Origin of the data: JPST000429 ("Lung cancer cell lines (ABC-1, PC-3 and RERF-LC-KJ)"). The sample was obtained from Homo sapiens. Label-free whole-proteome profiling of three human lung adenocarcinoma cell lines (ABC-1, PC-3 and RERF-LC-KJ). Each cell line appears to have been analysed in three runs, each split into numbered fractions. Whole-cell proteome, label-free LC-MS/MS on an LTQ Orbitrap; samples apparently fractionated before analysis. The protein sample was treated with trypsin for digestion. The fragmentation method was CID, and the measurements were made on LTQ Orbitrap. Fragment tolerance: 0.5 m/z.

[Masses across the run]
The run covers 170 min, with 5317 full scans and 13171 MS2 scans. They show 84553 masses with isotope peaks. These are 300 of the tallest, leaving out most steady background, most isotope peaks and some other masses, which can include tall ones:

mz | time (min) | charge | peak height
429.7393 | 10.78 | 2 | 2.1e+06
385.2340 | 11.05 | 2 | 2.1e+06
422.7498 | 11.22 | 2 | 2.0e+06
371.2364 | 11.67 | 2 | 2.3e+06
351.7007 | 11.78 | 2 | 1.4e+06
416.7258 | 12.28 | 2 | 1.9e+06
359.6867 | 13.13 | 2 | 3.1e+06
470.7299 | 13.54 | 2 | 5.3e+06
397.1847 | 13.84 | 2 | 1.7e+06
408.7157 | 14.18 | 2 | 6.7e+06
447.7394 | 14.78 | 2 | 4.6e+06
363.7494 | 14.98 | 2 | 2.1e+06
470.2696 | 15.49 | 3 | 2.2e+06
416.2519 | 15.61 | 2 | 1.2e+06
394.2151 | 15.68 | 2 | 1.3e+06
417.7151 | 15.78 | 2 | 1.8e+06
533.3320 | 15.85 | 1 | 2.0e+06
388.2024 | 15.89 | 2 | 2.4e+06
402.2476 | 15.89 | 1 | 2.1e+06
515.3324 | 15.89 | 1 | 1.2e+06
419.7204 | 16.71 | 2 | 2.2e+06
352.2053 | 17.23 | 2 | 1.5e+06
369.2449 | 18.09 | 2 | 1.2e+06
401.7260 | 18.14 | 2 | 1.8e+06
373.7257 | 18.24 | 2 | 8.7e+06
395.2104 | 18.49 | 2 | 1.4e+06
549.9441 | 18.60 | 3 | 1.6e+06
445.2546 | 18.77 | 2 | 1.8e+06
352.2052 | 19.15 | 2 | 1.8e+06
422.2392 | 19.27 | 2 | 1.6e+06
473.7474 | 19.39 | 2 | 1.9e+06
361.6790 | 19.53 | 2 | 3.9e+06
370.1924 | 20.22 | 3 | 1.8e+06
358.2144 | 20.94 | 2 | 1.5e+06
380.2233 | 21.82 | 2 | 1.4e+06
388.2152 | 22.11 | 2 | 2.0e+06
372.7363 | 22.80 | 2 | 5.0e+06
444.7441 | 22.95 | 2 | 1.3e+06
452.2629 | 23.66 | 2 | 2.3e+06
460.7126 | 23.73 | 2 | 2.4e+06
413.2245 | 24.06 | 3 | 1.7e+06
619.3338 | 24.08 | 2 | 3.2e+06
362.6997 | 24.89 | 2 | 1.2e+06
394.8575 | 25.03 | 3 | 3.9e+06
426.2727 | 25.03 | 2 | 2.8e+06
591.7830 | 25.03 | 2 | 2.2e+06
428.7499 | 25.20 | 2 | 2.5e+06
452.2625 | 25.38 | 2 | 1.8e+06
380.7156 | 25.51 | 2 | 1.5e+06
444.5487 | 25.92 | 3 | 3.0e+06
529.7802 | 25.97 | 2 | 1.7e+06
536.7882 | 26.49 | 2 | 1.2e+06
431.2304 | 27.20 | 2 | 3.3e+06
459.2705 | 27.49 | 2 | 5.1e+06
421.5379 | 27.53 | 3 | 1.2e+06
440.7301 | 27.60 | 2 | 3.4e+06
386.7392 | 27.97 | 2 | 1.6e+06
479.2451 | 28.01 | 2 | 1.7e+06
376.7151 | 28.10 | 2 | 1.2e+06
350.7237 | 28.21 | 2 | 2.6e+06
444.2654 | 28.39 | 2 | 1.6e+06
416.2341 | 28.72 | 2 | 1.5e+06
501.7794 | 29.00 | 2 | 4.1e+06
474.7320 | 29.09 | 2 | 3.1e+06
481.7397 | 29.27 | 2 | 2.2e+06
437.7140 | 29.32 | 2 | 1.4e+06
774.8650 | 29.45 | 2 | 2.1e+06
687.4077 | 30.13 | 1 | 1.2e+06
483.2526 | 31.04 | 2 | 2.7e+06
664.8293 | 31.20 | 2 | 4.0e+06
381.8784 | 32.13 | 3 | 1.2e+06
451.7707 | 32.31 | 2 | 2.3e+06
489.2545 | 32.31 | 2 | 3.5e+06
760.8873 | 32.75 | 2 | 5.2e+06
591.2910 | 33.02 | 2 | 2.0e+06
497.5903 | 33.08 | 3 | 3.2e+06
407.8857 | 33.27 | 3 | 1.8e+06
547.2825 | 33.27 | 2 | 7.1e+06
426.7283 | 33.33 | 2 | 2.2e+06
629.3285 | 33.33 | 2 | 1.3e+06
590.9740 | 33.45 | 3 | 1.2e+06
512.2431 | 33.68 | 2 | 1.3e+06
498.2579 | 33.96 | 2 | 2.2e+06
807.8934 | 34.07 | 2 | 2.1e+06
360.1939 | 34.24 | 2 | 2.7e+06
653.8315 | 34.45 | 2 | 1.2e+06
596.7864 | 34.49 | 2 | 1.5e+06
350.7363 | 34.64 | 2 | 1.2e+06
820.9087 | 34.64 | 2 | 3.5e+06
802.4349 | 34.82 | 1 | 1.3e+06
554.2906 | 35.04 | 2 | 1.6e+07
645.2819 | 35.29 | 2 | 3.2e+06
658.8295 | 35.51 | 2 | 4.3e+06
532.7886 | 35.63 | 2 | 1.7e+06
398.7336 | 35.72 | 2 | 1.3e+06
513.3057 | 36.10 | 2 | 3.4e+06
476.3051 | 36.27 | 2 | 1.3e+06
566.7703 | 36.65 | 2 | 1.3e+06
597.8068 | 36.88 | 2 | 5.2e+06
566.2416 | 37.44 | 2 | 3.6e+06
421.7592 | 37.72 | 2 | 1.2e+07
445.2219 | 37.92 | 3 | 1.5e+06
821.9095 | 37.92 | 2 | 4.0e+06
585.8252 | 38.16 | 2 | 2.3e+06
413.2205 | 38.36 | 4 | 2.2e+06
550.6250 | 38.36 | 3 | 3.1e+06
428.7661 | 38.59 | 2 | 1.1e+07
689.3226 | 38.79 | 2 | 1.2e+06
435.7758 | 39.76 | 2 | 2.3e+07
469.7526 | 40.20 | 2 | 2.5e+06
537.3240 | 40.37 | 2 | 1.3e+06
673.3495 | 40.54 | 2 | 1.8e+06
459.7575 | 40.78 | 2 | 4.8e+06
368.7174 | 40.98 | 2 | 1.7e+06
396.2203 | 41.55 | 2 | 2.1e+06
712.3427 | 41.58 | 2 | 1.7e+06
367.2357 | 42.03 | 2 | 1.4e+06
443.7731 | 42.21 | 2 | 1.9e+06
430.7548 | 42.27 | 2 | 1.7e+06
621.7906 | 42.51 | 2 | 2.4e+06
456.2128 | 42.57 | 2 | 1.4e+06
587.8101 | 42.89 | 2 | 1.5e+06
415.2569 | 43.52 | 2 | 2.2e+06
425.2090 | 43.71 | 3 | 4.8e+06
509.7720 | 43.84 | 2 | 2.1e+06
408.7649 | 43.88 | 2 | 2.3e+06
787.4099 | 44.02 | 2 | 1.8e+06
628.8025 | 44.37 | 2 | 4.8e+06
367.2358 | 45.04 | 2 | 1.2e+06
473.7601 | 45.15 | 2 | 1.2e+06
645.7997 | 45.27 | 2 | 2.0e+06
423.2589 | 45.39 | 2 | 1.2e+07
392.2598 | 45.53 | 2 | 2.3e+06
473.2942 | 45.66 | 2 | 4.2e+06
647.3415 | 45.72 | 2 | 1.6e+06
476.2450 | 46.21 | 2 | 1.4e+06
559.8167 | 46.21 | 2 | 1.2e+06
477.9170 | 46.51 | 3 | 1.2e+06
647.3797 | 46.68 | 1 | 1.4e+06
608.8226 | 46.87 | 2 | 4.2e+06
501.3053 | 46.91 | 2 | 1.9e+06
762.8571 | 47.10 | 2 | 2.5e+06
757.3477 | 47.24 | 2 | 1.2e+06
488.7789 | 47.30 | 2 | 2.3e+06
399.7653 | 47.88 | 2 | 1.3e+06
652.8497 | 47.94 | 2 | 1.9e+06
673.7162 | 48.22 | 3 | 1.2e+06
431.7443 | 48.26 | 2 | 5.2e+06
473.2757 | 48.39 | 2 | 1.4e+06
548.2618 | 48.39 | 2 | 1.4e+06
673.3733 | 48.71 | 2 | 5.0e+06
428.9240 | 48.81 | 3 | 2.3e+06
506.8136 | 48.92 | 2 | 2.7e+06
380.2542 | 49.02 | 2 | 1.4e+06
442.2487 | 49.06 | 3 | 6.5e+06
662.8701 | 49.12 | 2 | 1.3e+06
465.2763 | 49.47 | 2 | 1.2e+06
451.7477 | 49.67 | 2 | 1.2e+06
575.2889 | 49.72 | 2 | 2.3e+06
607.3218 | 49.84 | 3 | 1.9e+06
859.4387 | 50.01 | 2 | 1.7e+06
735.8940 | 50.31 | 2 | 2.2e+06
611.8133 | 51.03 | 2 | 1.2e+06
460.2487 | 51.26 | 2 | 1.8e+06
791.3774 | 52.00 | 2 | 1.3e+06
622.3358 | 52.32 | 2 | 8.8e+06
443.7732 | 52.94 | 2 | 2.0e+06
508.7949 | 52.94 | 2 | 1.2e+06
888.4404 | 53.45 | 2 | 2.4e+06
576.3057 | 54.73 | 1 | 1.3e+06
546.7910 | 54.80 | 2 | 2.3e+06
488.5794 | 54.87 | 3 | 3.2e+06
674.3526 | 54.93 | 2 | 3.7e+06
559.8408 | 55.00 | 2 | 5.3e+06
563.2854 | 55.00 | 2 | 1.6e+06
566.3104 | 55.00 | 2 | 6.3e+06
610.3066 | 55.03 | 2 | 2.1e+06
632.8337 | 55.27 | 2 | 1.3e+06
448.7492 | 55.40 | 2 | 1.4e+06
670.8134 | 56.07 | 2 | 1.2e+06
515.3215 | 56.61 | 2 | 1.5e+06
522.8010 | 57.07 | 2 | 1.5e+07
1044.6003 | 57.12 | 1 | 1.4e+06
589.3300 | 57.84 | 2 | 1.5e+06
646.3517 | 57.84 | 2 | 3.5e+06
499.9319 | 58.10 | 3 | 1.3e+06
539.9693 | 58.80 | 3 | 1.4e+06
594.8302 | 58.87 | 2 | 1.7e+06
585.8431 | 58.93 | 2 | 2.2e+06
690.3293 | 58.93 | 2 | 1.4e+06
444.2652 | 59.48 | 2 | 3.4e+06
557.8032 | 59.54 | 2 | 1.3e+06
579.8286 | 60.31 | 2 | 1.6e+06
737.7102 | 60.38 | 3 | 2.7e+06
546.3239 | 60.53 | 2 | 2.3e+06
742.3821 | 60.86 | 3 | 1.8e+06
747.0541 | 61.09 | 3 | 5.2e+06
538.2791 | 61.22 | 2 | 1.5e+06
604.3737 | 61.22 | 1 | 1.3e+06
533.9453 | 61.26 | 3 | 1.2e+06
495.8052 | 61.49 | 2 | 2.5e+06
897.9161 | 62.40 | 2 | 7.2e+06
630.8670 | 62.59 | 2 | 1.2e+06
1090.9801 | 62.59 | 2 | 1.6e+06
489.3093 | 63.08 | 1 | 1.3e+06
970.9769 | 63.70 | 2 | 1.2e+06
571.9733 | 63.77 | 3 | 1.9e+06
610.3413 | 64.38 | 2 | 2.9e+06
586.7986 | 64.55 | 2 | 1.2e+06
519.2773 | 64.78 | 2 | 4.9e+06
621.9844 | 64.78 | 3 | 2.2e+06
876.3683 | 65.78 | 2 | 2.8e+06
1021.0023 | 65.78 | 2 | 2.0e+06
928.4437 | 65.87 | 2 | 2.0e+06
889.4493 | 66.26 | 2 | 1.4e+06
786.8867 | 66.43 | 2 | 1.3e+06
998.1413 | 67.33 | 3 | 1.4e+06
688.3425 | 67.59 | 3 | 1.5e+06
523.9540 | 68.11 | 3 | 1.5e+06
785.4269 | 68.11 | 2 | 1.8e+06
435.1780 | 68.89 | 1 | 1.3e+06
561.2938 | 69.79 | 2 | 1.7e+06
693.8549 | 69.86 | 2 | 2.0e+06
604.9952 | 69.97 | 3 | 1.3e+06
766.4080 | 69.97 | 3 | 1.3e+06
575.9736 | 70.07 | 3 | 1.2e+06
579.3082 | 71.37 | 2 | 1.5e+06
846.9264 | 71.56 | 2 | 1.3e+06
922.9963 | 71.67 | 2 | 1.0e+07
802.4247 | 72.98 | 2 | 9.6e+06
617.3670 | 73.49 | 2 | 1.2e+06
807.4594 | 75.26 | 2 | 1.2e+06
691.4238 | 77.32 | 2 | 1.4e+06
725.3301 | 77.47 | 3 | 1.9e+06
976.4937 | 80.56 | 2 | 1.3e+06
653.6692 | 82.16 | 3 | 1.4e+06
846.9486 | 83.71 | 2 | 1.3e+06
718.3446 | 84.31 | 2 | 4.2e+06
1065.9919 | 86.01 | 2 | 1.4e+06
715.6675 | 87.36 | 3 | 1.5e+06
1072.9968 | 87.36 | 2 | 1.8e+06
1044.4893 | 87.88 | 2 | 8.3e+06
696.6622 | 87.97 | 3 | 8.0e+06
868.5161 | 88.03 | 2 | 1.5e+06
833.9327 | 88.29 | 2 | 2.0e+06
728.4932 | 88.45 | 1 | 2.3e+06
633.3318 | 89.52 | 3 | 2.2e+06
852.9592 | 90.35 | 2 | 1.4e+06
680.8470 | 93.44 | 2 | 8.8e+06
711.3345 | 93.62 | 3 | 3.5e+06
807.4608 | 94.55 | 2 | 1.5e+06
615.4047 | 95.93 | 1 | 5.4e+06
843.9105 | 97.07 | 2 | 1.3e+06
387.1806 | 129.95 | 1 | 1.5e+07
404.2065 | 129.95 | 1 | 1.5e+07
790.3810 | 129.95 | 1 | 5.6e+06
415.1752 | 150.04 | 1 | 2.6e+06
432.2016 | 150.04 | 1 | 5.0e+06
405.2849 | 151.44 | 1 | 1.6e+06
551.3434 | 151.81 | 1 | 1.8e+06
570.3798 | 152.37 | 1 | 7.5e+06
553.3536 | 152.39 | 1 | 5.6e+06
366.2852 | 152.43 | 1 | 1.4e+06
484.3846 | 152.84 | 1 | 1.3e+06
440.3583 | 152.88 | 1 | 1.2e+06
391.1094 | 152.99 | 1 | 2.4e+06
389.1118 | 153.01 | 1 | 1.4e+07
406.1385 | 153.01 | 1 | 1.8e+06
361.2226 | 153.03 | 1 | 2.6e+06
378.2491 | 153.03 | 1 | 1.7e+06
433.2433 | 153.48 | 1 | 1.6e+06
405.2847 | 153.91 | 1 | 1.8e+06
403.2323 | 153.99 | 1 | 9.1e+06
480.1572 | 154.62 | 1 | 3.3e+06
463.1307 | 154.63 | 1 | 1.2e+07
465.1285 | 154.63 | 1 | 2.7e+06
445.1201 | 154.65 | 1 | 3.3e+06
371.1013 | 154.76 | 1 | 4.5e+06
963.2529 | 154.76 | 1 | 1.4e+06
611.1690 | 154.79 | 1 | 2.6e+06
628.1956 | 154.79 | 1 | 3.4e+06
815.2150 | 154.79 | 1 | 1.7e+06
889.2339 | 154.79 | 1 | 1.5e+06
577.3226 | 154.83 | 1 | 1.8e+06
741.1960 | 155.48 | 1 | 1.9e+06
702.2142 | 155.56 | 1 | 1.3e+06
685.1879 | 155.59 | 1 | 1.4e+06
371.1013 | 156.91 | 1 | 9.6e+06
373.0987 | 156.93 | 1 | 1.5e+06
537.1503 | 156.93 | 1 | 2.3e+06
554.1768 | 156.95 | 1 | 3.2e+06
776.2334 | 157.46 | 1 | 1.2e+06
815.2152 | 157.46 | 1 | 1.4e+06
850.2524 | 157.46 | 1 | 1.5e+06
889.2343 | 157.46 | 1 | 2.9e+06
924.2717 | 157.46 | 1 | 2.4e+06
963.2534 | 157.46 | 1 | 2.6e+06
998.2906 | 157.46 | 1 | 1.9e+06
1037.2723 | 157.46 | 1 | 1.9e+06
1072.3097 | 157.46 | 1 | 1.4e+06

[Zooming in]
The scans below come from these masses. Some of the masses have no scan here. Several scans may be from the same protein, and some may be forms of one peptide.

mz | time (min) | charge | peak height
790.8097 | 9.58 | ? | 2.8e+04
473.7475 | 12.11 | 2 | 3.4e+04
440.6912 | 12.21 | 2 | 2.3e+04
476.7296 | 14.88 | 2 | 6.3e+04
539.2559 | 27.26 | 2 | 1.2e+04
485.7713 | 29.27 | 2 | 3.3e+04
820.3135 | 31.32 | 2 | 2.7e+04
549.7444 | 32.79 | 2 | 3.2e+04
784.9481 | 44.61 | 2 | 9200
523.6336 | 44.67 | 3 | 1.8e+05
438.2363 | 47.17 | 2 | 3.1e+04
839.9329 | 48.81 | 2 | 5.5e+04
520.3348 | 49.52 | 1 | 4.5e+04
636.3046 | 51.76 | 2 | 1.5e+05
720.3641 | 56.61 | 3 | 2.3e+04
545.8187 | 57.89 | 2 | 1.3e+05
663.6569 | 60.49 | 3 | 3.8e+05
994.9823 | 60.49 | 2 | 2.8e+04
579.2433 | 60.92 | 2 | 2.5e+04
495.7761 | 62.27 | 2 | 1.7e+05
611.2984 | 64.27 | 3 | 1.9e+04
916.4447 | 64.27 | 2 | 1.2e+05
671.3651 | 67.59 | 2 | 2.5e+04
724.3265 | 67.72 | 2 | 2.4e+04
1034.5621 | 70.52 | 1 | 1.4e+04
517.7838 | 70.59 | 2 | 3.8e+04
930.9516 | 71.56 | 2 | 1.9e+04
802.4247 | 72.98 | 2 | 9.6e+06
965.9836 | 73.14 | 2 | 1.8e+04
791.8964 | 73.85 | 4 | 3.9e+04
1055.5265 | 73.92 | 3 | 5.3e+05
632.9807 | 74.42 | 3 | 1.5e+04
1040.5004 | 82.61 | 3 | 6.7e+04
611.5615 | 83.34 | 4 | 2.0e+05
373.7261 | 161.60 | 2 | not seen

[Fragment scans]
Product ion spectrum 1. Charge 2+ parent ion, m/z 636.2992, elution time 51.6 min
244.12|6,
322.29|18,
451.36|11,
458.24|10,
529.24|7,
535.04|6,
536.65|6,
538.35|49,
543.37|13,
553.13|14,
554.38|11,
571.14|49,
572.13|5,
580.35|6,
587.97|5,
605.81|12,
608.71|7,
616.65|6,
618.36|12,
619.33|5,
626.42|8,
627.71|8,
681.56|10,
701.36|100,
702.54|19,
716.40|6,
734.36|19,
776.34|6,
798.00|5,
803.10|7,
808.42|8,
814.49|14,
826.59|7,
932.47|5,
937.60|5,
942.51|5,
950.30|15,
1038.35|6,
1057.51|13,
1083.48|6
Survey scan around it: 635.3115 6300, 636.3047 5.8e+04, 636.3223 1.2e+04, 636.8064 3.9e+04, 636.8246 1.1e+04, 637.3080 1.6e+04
Annotation:
322.29  y2 +FR
451.36  y3 +E
538.35  y4 +S
701.36  y5 +Y
814.49  y6 +I
942.51  y7 +Q
1057.51  y8 +D
529.24  y8 2+
458.24  b4
571.14  b5 +I
734.36  b6 +Y
554.38  b5-NH3
716.40  b6-H2O
932.47  b8-H2O
543.37  a5
572.13  b5 13C
702.54  y5 13C
Peptide candidates:
  VDDQIYSEFR, 99%
From: Protein PBDC1 (PBDC1, Q9BVG4)

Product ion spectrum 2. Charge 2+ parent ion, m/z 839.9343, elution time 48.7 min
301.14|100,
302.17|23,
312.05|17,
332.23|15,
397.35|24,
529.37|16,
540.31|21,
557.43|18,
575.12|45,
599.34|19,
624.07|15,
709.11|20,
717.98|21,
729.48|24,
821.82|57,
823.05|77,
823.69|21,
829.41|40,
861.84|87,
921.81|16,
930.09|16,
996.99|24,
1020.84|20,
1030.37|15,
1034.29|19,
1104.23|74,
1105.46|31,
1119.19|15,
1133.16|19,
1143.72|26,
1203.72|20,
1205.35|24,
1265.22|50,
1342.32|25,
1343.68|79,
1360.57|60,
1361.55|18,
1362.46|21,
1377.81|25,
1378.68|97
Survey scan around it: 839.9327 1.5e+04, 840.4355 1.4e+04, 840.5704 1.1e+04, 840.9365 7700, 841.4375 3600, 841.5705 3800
Annotation:
301.14  y3 +PGK
829.41  y8
1104.23  y10 +C[+71.0371]T
1203.72  y11 +V
717.98  y14 2+ +SSG
332.23  b3 +MLS
575.12  b6 +SGV
1378.68  b13
1360.57  b13-H2O
Peptide candidates:
  MLSSGVC[+71.0371]TSTVQLPGK, 90%
From: Retinol dehydrogenase 11 (RDH11, Q8TC12)

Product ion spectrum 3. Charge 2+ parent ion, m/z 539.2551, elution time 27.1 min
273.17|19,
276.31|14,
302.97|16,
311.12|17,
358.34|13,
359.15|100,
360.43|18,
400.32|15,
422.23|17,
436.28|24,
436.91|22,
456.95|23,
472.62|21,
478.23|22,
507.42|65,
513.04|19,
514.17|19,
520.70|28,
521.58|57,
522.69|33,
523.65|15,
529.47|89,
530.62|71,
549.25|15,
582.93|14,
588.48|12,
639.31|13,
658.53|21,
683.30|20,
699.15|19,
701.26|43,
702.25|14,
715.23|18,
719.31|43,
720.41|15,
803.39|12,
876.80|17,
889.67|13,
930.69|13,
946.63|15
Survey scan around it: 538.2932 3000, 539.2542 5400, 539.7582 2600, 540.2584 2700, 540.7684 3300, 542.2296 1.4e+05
Annotation:
359.15  y3 +PSR
529.47  y5 +GL
658.53  y6 +E
715.23  y7 +G
358.34  y7 2+
889.67  y9 +SS
276.31  b3 +GMS
549.25  b6 +SGE
719.31  b8 +GL
720.41  b8 13C
Peptide candidates:
  GMSSGEGLPSR, 99%
From: Threonine aspartase 1 (TASP1, Q9H6P5)

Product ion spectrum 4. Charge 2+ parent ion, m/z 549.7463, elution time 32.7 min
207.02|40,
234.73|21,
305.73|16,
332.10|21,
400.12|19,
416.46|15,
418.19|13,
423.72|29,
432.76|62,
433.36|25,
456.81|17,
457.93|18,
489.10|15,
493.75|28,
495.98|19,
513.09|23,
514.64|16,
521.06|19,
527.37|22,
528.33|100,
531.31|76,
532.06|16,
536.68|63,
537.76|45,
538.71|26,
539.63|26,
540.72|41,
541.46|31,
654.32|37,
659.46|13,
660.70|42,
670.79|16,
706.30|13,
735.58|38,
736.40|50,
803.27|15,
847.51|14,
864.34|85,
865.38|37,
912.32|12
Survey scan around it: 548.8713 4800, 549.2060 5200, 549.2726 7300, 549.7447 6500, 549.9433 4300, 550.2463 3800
Annotation:
736.40  y6
864.34  y7 +Q
432.76  y7 2+
706.30  b6-H2O
207.02  a2
540.72  precursor-H2O 2+
865.38  y7 13C
Peptide candidates:
  AYQDMDIDK, 90%
From: Charged multivesicular body protein 4a (CHMP4A, Q9BY43)

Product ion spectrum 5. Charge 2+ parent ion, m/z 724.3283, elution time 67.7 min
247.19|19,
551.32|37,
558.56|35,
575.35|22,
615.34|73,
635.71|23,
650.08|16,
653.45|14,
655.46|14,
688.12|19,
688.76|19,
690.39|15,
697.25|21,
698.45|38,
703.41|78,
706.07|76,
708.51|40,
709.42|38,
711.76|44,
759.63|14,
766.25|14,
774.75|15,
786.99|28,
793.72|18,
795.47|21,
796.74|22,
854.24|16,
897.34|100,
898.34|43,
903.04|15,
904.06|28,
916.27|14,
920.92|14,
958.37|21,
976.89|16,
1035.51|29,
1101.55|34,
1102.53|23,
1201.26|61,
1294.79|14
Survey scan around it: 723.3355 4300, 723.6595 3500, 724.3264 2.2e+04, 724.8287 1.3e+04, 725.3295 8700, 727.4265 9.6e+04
Annotation:
247.19  y2 +PM
653.45  y5 +YDK
897.34  y7 +PF
1101.55  y9 +GF
615.34  y10 2+ +Q
551.32  b5
795.47  b7 +PF
958.37  b8 +Y
650.08  b11 2+ +DKP
898.34  y7 13C
1102.53  y9 13C
Peptide candidates:
  SMQGFPFYDKPM, 99%
From: U1 small nuclear ribonucleoprotein A (SNRPA, P09012)

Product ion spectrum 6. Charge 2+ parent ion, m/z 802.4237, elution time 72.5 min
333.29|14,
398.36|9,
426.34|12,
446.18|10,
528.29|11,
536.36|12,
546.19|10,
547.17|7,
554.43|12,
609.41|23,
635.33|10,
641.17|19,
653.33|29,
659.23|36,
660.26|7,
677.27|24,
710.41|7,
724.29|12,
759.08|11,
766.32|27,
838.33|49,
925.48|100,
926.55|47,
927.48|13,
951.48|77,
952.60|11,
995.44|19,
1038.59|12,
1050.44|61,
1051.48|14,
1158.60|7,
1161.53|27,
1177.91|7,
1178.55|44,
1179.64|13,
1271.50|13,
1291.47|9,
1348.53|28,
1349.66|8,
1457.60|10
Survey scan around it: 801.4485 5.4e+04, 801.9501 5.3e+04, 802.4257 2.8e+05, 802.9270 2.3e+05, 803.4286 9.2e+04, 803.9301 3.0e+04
Annotation:
333.29  y3 +ADK
446.18  y4 +L
609.41  y5 +Y
724.29  y6 +D
838.33  y7 +N
951.48  y8 +L
1050.44  y9 +V
1178.55  y10 +Q
1291.47  y11 +L
1348.53  y12 +G
710.41  y13 2+ +A
759.08  y14 2+ +P
426.34  b5
554.43  b6 +Q
653.33  b7 +V
766.32  b8 +L
995.44  b10 +ND
1158.60  b11 +Y
1271.50  b12 +L
1457.60  b14 +AD
1161.53  y10-NH3
536.36  b6-H2O
635.33  b7-H2O
398.36  a5
952.60  y8 13C
1051.48  y9 13C
1179.64  y10 13C
1349.66  y12 13C
Peptide candidates:
  SPAGLQVLNDYLADK, 99%
From: Elongation factor 1-beta (EEF1B2, P24534)

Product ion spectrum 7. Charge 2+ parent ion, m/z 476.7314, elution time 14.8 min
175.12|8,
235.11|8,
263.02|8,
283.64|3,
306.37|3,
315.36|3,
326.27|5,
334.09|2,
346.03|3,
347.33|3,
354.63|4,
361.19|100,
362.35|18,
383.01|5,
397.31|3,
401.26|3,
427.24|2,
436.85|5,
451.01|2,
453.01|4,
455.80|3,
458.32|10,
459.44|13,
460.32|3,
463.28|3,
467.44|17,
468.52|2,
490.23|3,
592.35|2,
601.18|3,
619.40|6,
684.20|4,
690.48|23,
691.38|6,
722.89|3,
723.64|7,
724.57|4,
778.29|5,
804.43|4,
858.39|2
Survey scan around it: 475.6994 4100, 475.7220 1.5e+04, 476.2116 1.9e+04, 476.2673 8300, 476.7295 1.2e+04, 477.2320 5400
Annotation:
263.02  y2 +LM
463.28  y4 +TV
592.35  y5 +E
361.19  b3 +SVC[+71.0371]
490.23  b4 +E
690.48  b6 +TV
467.44  precursor-H2O 2+
691.38  b6 13C
Peptide candidates:
  SVC[+71.0371]ETVLM, 30%
From: NADH dehydrogenase [ubiquinone] flavoprotein 1, mitochondrial (NDUFV1, P49821), if the peptide is right

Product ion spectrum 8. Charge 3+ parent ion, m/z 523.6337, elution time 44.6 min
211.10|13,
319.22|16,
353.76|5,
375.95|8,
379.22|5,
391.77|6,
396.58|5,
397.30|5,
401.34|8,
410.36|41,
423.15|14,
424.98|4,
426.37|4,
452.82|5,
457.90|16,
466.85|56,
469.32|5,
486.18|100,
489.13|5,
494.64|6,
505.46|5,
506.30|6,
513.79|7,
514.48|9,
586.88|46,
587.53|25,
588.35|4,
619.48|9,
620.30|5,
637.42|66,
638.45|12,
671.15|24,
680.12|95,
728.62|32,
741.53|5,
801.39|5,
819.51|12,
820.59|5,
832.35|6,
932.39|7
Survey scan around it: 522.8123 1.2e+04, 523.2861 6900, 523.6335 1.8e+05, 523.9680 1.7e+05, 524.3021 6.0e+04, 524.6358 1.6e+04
Annotation:
469.32  y5
637.42  y7 +PA
319.22  y7 2+
375.95  y8 2+ +L
586.88  y12 2+
391.77  y12 3+
680.12  y14 2+ +SV
728.62  y15 2+ +P
486.18  y15 3+
211.10  b2 +LP
397.30  b4 +SV
819.51  b8
410.36  b8 2+
932.39  b9 +L
466.85  b9 2+
671.15  y14-H2O 2+
379.22  b4-H2O
801.39  b8-H2O
401.34  b8-H2O 2+
457.90  b9-H2O 2+
506.30  b10-H2O 2+
638.45  y7 13C
820.59  b8 13C
Peptide candidates:
  LPSVPSTHLPAGPAPK, 90%
From: Charged multivesicular body protein 4a (CHMP4A, Q9BY43)

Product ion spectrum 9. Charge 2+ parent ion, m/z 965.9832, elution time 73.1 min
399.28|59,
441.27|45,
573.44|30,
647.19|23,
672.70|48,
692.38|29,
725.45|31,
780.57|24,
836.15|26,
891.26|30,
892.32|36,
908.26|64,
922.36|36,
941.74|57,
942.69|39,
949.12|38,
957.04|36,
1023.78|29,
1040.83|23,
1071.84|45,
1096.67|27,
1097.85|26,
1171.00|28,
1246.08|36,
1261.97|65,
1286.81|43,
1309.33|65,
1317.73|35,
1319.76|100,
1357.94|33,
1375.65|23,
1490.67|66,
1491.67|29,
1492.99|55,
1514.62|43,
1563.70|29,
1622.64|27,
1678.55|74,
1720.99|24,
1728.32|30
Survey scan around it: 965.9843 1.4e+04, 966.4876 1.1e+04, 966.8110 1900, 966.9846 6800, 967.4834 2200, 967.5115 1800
Annotation:
441.27  y4
891.26  y8
1514.62  y15
573.44  b5
1040.83  b10
1375.65  b13 +GYD
1490.67  b14 +D
1678.55  b16 +MG
399.28  b3-H2O
725.45  b7-H2O
957.04  precursor-H2O 2+
1491.67  b14 13C
Peptide candidates:
  RPYGVGLLIAGYDDMGPH, 80%
From: Proteasome subunit alpha type-1 (PSMA1, P25786), if the peptide is right

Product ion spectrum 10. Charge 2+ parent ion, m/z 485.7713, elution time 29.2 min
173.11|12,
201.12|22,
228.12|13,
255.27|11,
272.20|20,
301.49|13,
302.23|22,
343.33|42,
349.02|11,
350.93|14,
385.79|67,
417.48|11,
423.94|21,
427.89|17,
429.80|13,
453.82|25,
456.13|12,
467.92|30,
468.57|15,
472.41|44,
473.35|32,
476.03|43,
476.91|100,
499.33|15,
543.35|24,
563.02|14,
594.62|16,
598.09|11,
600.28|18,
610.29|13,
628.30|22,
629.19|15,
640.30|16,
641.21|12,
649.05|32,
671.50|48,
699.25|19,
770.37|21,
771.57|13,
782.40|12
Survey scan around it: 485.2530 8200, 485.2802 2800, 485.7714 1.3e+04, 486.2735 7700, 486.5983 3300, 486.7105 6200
Annotation:
343.33  y3 +APR
472.41  y4 +E
543.35  y5 +A
671.50  y6 +Q
770.37  y7 +V
385.79  y7 2+
201.12  b2 +SL
499.33  b5 +VQA
628.30  b6 +E
699.25  b7 +A
255.27  y2-NH3
610.29  b6-H2O
173.11  a2
272.20  y2 or a3
476.91  precursor-H2O 2+
771.57  y7 13C
Peptide candidates:
  SLVQAEAPR, 99%
From: Mitochondrial import inner membrane translocase subunit Tim29 (TIMM29, Q9BSF4)

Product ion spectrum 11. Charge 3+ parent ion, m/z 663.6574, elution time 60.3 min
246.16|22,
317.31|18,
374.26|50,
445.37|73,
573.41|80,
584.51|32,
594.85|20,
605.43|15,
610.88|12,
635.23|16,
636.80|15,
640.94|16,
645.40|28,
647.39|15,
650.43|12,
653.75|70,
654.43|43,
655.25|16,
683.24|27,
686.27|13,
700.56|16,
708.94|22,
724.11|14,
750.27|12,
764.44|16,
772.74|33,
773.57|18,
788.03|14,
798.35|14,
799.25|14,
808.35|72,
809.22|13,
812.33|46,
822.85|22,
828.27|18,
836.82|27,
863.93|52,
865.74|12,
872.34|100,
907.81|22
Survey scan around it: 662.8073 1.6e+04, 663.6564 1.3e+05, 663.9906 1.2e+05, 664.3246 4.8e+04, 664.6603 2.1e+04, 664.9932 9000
Annotation:
246.16  y2 +AR
317.31  y3 +A
374.26  y4 +G
445.37  y5 +A
573.41  y6 +Q
653.75  y12 2+
584.51  b5
683.24  b6 +V
594.85  b10 2+
708.94  b12 2+ +EV
772.74  b13 2+ +Q
808.35  b14 2+ +A
836.82  b15 2+ +G
872.34  b16 2+ +A
650.43  b11-H2O 2+
812.33  b7 or y15 2+
Peptide candidates:
  HDIAFVEFDNEVQAGAAR, 99%
From: U1 small nuclear ribonucleoprotein A (SNRPA, P09012)

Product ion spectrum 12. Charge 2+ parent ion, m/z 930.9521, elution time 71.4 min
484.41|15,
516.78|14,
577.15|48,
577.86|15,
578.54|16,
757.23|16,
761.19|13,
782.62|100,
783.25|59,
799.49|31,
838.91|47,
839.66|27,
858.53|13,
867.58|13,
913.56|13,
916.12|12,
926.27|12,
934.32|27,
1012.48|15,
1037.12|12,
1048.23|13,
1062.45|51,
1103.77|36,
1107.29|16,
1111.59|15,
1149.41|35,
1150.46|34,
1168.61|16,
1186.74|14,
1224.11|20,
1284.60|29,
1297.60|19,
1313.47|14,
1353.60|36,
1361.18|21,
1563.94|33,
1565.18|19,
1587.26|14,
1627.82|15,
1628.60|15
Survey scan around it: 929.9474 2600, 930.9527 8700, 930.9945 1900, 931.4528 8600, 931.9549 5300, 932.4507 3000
Annotation:
577.15  y5
1062.45  y9
1149.41  y10 +S
1353.60  y12 +GF
1563.94  y14 +PL
782.62  y14 2+
838.91  y15 2+ +L
799.49  b8
1284.60  b12
1627.82  b15 +PMD
Peptide candidates:
  SPLPLGFSPVC[+71.0371]DPMDSK, 90%
From: Multivesicular body subunit 12A (MVB12A, Q96EY5)

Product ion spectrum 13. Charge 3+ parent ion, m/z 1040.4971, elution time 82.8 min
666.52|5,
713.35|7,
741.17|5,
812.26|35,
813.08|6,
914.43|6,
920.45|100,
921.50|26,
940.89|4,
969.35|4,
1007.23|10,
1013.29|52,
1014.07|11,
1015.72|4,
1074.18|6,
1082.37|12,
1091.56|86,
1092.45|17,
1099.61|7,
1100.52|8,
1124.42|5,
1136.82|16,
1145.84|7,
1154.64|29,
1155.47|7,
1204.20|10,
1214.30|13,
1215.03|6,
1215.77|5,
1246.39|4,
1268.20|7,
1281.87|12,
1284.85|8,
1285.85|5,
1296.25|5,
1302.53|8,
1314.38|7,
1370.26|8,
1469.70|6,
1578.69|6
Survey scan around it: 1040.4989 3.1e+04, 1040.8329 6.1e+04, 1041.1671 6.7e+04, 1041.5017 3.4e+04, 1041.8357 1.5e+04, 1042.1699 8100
Annotation:
920.45  y8
1007.23  y9 +S
1154.64  y22 2+
1204.20  y23 2+ +V
1314.38  y25 2+ +GY
713.35  b6
812.26  b7 +V
1124.42  b10 +PSQ
1013.29  b19 2+
1100.52  b21 2+ +SS
1281.87  b25 2+
1091.56  b21-H2O 2+
813.08  b7 13C
921.50  y8 13C
Peptide candidates:
  SYIEGYVPSQADVAVFEAVSSPPPADLC[+71.0371]H, 90%
From: Elongation factor 1-beta (EEF1B2, P24534)

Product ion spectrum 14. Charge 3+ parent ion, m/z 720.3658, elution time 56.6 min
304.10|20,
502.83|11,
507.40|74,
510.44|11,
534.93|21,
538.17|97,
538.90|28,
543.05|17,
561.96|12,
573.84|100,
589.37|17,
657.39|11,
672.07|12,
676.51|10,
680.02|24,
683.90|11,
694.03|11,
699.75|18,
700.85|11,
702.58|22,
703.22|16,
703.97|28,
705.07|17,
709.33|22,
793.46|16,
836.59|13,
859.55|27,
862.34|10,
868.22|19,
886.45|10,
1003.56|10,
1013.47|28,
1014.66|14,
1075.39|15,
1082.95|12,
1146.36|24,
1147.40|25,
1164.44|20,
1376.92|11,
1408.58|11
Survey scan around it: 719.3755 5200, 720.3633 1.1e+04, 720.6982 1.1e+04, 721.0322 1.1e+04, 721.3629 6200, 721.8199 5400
Annotation:
859.55  y8
1013.47  y10 +PG
543.05  y11 2+ +A
862.34  b9
502.83  b11 2+ +AA
1075.39  b12 +A
538.17  b12 2+
1146.36  b13 +A
573.84  b13 2+
699.75  b16 2+ +PGP
507.40  y4 or y10 2+
1014.66  y10 13C
Peptide candidates:
  [+42.0106]-AALGHLAGEAAAAPGPGTPC[+71.0371]ASR, 90%
From: UPF0488 protein C8orf33 (C8orf33, Q9H7E9)

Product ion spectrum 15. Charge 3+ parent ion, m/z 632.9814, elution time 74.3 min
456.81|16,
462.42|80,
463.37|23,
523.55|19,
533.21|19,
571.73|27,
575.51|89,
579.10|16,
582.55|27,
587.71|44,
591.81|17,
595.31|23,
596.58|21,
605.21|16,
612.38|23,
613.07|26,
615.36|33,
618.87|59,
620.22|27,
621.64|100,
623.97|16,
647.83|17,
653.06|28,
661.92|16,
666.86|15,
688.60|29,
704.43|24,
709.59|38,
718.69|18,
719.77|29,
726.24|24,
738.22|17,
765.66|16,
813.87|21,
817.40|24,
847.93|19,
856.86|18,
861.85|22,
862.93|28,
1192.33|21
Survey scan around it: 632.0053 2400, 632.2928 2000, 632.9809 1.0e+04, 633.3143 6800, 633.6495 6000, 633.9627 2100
Annotation:
462.42  y3 +C[+71.0371]LR
575.51  y4 +L
688.60  y5 +I
719.77  y11 2+
704.43  b6
661.92  b11 2+
718.69  b12 2+ +L
596.58  b10-H2O 2+
653.06  b11-H2O 2+
709.59  b12-H2O 2+
463.37  y3 13C
Peptide candidates:
  WGTDEDKFTEILC[+71.0371]LR, 90%
From: Annexin A3 (ANXA3, P12429)

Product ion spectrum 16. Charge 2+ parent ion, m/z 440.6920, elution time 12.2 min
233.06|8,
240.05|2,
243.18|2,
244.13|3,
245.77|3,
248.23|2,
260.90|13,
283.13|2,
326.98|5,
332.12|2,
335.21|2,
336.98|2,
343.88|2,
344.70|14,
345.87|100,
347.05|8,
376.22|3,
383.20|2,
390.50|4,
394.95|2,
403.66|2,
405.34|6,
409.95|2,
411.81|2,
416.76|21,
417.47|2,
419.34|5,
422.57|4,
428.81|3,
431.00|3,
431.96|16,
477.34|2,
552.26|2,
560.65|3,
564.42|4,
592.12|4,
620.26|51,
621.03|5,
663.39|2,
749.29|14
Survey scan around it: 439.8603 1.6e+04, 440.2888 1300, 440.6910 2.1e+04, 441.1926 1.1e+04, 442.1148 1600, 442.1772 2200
Annotation:
376.22  y3 +TQK
620.26  y5 +DE
749.29  y6 +E
260.90  b2 +ME
243.18  b2-H2O
233.06  a2
431.96  precursor-H2O 2+
Peptide candidates:
  MEDETQK, 85%
From: Phosphatidylinositol transfer protein beta isoform (PITPNB, P48739)

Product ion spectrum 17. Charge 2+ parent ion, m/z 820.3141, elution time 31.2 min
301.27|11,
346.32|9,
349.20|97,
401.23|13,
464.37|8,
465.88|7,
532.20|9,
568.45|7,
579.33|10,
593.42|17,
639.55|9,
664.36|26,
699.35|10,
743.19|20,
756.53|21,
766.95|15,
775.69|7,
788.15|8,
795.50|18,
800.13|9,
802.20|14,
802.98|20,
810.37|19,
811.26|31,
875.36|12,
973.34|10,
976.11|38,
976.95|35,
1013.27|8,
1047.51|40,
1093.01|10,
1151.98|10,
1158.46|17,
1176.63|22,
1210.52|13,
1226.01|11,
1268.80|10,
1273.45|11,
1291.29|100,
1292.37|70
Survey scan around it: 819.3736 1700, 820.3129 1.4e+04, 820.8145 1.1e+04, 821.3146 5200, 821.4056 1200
Annotation:
349.20  y2 +C[+71.0371]R
664.36  y5 +AED
795.50  y6 +M
1047.51  y8 +DH
301.27  b3 +[+42.0106]-SNG
1291.29  b11
1273.45  b11-H2O
464.37  y3 or b4
593.42  y4 or b5
1158.46  b10-H2O or y9-H2O
1176.63  y9 or b10
811.26  precursor-H2O 2+
1292.37  b11 13C
Peptide candidates:
  [+42.0106]-SNGYEDHMAEDC[+71.0371]R, 90%
From: ELAV-like protein 1 (ELAVL1, Q15717)

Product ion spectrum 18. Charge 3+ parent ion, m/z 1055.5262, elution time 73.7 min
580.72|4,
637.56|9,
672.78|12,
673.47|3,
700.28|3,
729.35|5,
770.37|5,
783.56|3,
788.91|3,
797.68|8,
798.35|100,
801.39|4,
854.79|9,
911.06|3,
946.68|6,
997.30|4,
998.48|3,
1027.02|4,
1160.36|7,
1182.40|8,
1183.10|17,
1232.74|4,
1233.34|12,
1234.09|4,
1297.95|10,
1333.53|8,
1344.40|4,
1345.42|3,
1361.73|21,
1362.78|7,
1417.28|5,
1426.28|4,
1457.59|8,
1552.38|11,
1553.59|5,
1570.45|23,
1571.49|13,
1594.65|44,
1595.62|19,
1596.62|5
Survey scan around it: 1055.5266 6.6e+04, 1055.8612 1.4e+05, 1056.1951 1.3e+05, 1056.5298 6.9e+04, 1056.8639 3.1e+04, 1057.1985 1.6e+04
Annotation:
1594.65  y15
798.35  y15 2+
854.79  y16 2+ +L
911.06  y17 2+ +L
946.68  y18 2+ +A
1183.10  y22 2+
1233.34  y23 2+ +T
1297.95  y24 2+ +E
1333.53  y25 2+ +A
1361.73  y26 2+ +G
1426.28  y27 2+ +E
700.28  b7
801.39  b8 +T
997.30  b10 +PV
1160.36  b11 +Y
1344.40  b13 +LA
672.78  b13 2+
1457.59  b14 +L
1570.45  b15 +L
1417.28  y27-H2O 2+
998.48  b10 13C
1345.42  b13 13C
1571.49  b15 13C
1595.62  y15 13C
Peptide candidates:
  SPEEGAETPVYLALLPPDAEGPHGQFVSEK, 90%
From: Carbonyl reductase [NADPH] 1 (CBR1, P16152)

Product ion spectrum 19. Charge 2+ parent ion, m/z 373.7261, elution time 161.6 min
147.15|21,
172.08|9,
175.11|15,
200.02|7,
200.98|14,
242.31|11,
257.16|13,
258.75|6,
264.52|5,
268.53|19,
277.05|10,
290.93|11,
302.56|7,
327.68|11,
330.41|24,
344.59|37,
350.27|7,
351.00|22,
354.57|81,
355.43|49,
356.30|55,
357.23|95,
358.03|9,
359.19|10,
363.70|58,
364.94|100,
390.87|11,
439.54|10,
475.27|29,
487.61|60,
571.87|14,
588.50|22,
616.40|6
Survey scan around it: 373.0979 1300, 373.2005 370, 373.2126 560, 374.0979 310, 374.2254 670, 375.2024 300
Annotation: -
Peptide candidates: unknown

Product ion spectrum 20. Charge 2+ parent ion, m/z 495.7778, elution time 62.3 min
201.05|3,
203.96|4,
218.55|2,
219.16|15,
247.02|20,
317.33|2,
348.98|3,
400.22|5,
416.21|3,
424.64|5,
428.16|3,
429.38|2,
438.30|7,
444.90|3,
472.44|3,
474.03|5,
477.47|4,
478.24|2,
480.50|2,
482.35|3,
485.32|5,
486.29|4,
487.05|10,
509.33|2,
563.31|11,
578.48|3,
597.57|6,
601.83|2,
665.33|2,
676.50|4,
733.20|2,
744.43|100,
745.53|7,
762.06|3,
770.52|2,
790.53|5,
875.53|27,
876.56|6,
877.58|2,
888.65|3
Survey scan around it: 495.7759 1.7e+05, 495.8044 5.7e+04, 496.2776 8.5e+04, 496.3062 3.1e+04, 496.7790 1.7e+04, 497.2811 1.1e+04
Annotation:
482.35  y4
744.43  y6 +FD
247.02  b2 +FV
509.33  b4 +FD
665.33  b5 +R
875.53  b7 +PL
219.16  a2
487.05  precursor-H2O 2+
876.56  b7 13C
Peptide candidates:
  FVFDRPLP, 99%
From: Proteasome subunit alpha type-1 (PSMA1, P25786)

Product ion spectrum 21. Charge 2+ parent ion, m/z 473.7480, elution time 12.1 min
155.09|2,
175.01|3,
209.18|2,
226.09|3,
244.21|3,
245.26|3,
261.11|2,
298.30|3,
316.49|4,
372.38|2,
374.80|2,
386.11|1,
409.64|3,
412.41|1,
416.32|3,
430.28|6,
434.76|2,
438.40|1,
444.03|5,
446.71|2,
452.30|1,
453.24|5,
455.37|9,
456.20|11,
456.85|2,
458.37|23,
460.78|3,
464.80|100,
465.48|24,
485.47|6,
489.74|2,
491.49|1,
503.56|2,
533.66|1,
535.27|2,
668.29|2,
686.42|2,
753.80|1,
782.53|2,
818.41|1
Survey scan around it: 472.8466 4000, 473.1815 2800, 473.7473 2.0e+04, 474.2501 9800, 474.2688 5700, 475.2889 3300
Annotation:
261.11  y2 +NK
503.56  y4 +EI
244.21  y2-NH3
485.47  y4-H2O
298.30  b3-H2O
416.32  a4
464.80  precursor-H2O 2+
Peptide candidates:
  EADKEINK, 90%
From: Protein PBDC1 (PBDC1, Q9BVG4)

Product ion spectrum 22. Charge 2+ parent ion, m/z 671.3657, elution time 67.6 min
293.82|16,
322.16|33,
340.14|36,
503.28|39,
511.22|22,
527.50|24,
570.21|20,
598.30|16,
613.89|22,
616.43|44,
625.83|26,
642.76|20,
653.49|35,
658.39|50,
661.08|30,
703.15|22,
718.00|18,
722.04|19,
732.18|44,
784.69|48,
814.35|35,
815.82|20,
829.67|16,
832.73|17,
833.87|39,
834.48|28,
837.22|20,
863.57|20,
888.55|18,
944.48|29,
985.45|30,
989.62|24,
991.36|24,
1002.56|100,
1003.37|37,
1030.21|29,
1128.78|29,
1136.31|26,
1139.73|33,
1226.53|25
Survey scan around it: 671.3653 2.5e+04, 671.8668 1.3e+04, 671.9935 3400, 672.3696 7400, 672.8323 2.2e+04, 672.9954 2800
Annotation:
340.14  y3 +HSP
503.28  y4 +Y
616.43  y5 +L
944.48  y8 +LSQ
1128.78  y10 +AL
511.22  b5
1002.56  b9
1139.73  b10 +H
1226.53  b11 +S
985.45  b9-NH3
598.30  b6 or y5-H2O
1003.37  b9 13C
Peptide candidates:
  NVALLSQLYHSP, 99%
From: ELAV-like protein 1 (ELAVL1, Q15717)

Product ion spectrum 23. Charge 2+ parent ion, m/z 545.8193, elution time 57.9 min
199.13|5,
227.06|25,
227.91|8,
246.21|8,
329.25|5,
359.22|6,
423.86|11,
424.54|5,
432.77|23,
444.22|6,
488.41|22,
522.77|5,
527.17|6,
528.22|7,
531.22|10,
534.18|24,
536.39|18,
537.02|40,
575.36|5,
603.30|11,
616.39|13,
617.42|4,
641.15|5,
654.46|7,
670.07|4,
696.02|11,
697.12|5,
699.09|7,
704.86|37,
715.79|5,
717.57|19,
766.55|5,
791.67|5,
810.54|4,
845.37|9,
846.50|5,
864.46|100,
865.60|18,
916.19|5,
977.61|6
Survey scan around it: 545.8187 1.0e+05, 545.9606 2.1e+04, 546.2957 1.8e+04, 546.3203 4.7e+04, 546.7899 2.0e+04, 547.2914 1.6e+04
Annotation:
246.21  y2 +AR
359.22  y3 +L
488.41  y4 +E
616.39  y5 +Q
717.57  y6 +T
864.46  y7 +F
432.77  y7 2+
977.61  y8 +L
227.06  b2 +IL
603.30  b5 +FTQ
845.37  b7 +EL
423.86  y7-H2O 2+
199.13  a2
575.36  a5
537.02  precursor-H2O 2+
617.42  y5 13C
865.60  y7 13C
Peptide candidates:
  ILFTQELAR, 99%
From: Retinol dehydrogenase 11 (RDH11, Q8TC12)

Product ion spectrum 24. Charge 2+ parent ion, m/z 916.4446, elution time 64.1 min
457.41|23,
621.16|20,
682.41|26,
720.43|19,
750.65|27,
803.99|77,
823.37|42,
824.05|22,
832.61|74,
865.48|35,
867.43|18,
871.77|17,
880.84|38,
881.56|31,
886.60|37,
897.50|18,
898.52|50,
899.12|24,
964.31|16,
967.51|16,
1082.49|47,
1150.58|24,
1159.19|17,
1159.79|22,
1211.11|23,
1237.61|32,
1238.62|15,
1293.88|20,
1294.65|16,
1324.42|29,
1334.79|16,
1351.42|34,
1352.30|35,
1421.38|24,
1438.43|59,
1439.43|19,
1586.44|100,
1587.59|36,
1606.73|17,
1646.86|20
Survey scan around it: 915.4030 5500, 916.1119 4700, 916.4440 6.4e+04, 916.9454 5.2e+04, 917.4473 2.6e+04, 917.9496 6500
Annotation:
1082.49  y9
1324.42  b12
621.16  y5 or b6
1211.11  y10 or b11
Peptide candidates:
  SFVSISEATDC[+71.0371]LVDFK, 90%
From: BRCA1-A complex subunit RAP80 (UIMC1, Q96RL1)

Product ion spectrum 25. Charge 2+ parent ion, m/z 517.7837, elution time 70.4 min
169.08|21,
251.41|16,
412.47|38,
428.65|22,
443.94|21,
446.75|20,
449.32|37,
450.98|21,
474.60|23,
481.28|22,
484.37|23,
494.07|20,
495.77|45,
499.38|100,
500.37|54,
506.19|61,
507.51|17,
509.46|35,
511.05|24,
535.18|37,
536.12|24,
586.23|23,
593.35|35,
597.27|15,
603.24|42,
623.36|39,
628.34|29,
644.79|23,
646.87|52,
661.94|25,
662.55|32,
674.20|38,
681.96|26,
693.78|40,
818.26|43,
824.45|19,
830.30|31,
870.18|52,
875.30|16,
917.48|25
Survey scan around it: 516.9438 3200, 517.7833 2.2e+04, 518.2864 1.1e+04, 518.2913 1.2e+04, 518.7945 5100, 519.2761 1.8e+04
Annotation:
449.32  y4
623.36  y6 +SS
499.38  b5
586.23  b6 +S
917.48  b9 +IMS
481.28  b5-H2O
Peptide candidates:
  VVNVSSIMSV, 99%
From: Carbonyl reductase [NADPH] 1 (CBR1, P16152)

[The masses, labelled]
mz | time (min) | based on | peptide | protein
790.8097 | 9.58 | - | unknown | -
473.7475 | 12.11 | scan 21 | EADKEINK | PBDC1
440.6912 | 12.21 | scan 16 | MEDETQK | PITPNB
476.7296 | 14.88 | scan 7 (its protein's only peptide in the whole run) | SVC[+71.0371]ETVLM (only a guess) | NDUFV1, if the peptide is right (rests on one peptide)
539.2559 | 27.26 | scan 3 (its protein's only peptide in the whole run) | GMSSGEGLPSR | TASP1 (rests on one peptide)
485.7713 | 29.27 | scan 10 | SLVQAEAPR | TIMM29
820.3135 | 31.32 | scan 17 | [+42.0106]-SNGYEDHMAEDC[+71.0371]R | ELAVL1
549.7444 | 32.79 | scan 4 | AYQDMDIDK | CHMP4A
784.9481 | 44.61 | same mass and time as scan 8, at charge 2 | LPSVPSTHLPAGPAPK | CHMP4A
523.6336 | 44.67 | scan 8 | LPSVPSTHLPAGPAPK | CHMP4A
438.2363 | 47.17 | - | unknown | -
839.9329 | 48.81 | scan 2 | MLSSGVC[+71.0371]TSTVQLPGK | RDH11
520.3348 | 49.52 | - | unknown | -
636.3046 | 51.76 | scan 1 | VDDQIYSEFR | PBDC1
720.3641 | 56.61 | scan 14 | [+42.0106]-AALGHLAGEAAAAPGPGTPC[+71.0371]ASR | C8orf33
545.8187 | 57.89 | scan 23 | ILFTQELAR | RDH11
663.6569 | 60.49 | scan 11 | HDIAFVEFDNEVQAGAAR | SNRPA
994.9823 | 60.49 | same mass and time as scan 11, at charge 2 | HDIAFVEFDNEVQAGAAR | SNRPA
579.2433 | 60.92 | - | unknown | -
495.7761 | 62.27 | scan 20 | FVFDRPLP | PSMA1
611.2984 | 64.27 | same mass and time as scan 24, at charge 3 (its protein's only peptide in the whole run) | SFVSISEATDC[+71.0371]LVDFK | UIMC1 (rests on one peptide)
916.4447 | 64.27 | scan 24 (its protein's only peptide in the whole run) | SFVSISEATDC[+71.0371]LVDFK | UIMC1 (rests on one peptide)
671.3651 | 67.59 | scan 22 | NVALLSQLYHSP | ELAVL1
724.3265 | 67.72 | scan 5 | SMQGFPFYDKPM | SNRPA
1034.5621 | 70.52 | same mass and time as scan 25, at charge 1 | VVNVSSIMSV | CBR1
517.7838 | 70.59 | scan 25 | VVNVSSIMSV | CBR1
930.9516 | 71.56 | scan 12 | SPLPLGFSPVC[+71.0371]DPMDSK | MVB12A
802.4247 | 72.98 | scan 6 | SPAGLQVLNDYLADK | EEF1B2
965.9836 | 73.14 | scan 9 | RPYGVGLLIAGYDDMGPH (uncertain) | PSMA1, if the peptide is right
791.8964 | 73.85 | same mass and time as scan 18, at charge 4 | SPEEGAETPVYLALLPPDAEGPHGQFVSEK | CBR1
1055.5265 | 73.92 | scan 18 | SPEEGAETPVYLALLPPDAEGPHGQFVSEK | CBR1
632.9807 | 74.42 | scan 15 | WGTDEDKFTEILC[+71.0371]LR | ANXA3
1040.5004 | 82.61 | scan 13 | SYIEGYVPSQADVAVFEAVSSPPPADLC[+71.0371]H | EEF1B2
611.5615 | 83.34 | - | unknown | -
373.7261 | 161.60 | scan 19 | unknown | -

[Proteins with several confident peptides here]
- Scans 1 and 21: 2 peptides of Protein PBDC1 (PBDC1, Q9BVG4). These scans cover residues 67-76 and 220-227 of its 233 residues.
- Scans 2 and 23: 2 peptides of Retinol dehydrogenase 11 (RDH11, Q8TC12). These scans cover residues 27-42 and 210-218 of its 318 residues.
- Scans 4 and 8: 2 peptides of Charged multivesicular body protein 4a (CHMP4A, Q9BY43). These scans cover residues 116-124 and 191-206 of its 222 residues.
- Scans 5 and 11: 2 peptides of U1 small nuclear ribonucleoprotein A (SNRPA, P09012). These scans cover residues 71-82 and 244-261 of its 282 residues.
- Scans 6 and 13: 2 peptides of Elongation factor 1-beta (EEF1B2, P24534). These scans cover residues 8-51 of its 225 residues.
- Scans 17 and 22: 2 peptides of ELAV-like protein 1 (ELAVL1, Q15717). These scans cover residues 2-14 and 192-203 of its 326 residues.
- Scans 18 and 25: 2 peptides of Carbonyl reductase [NADPH] 1 (CBR1, P16152). These scans cover residues 135-144 and 243-272 of its 277 residues.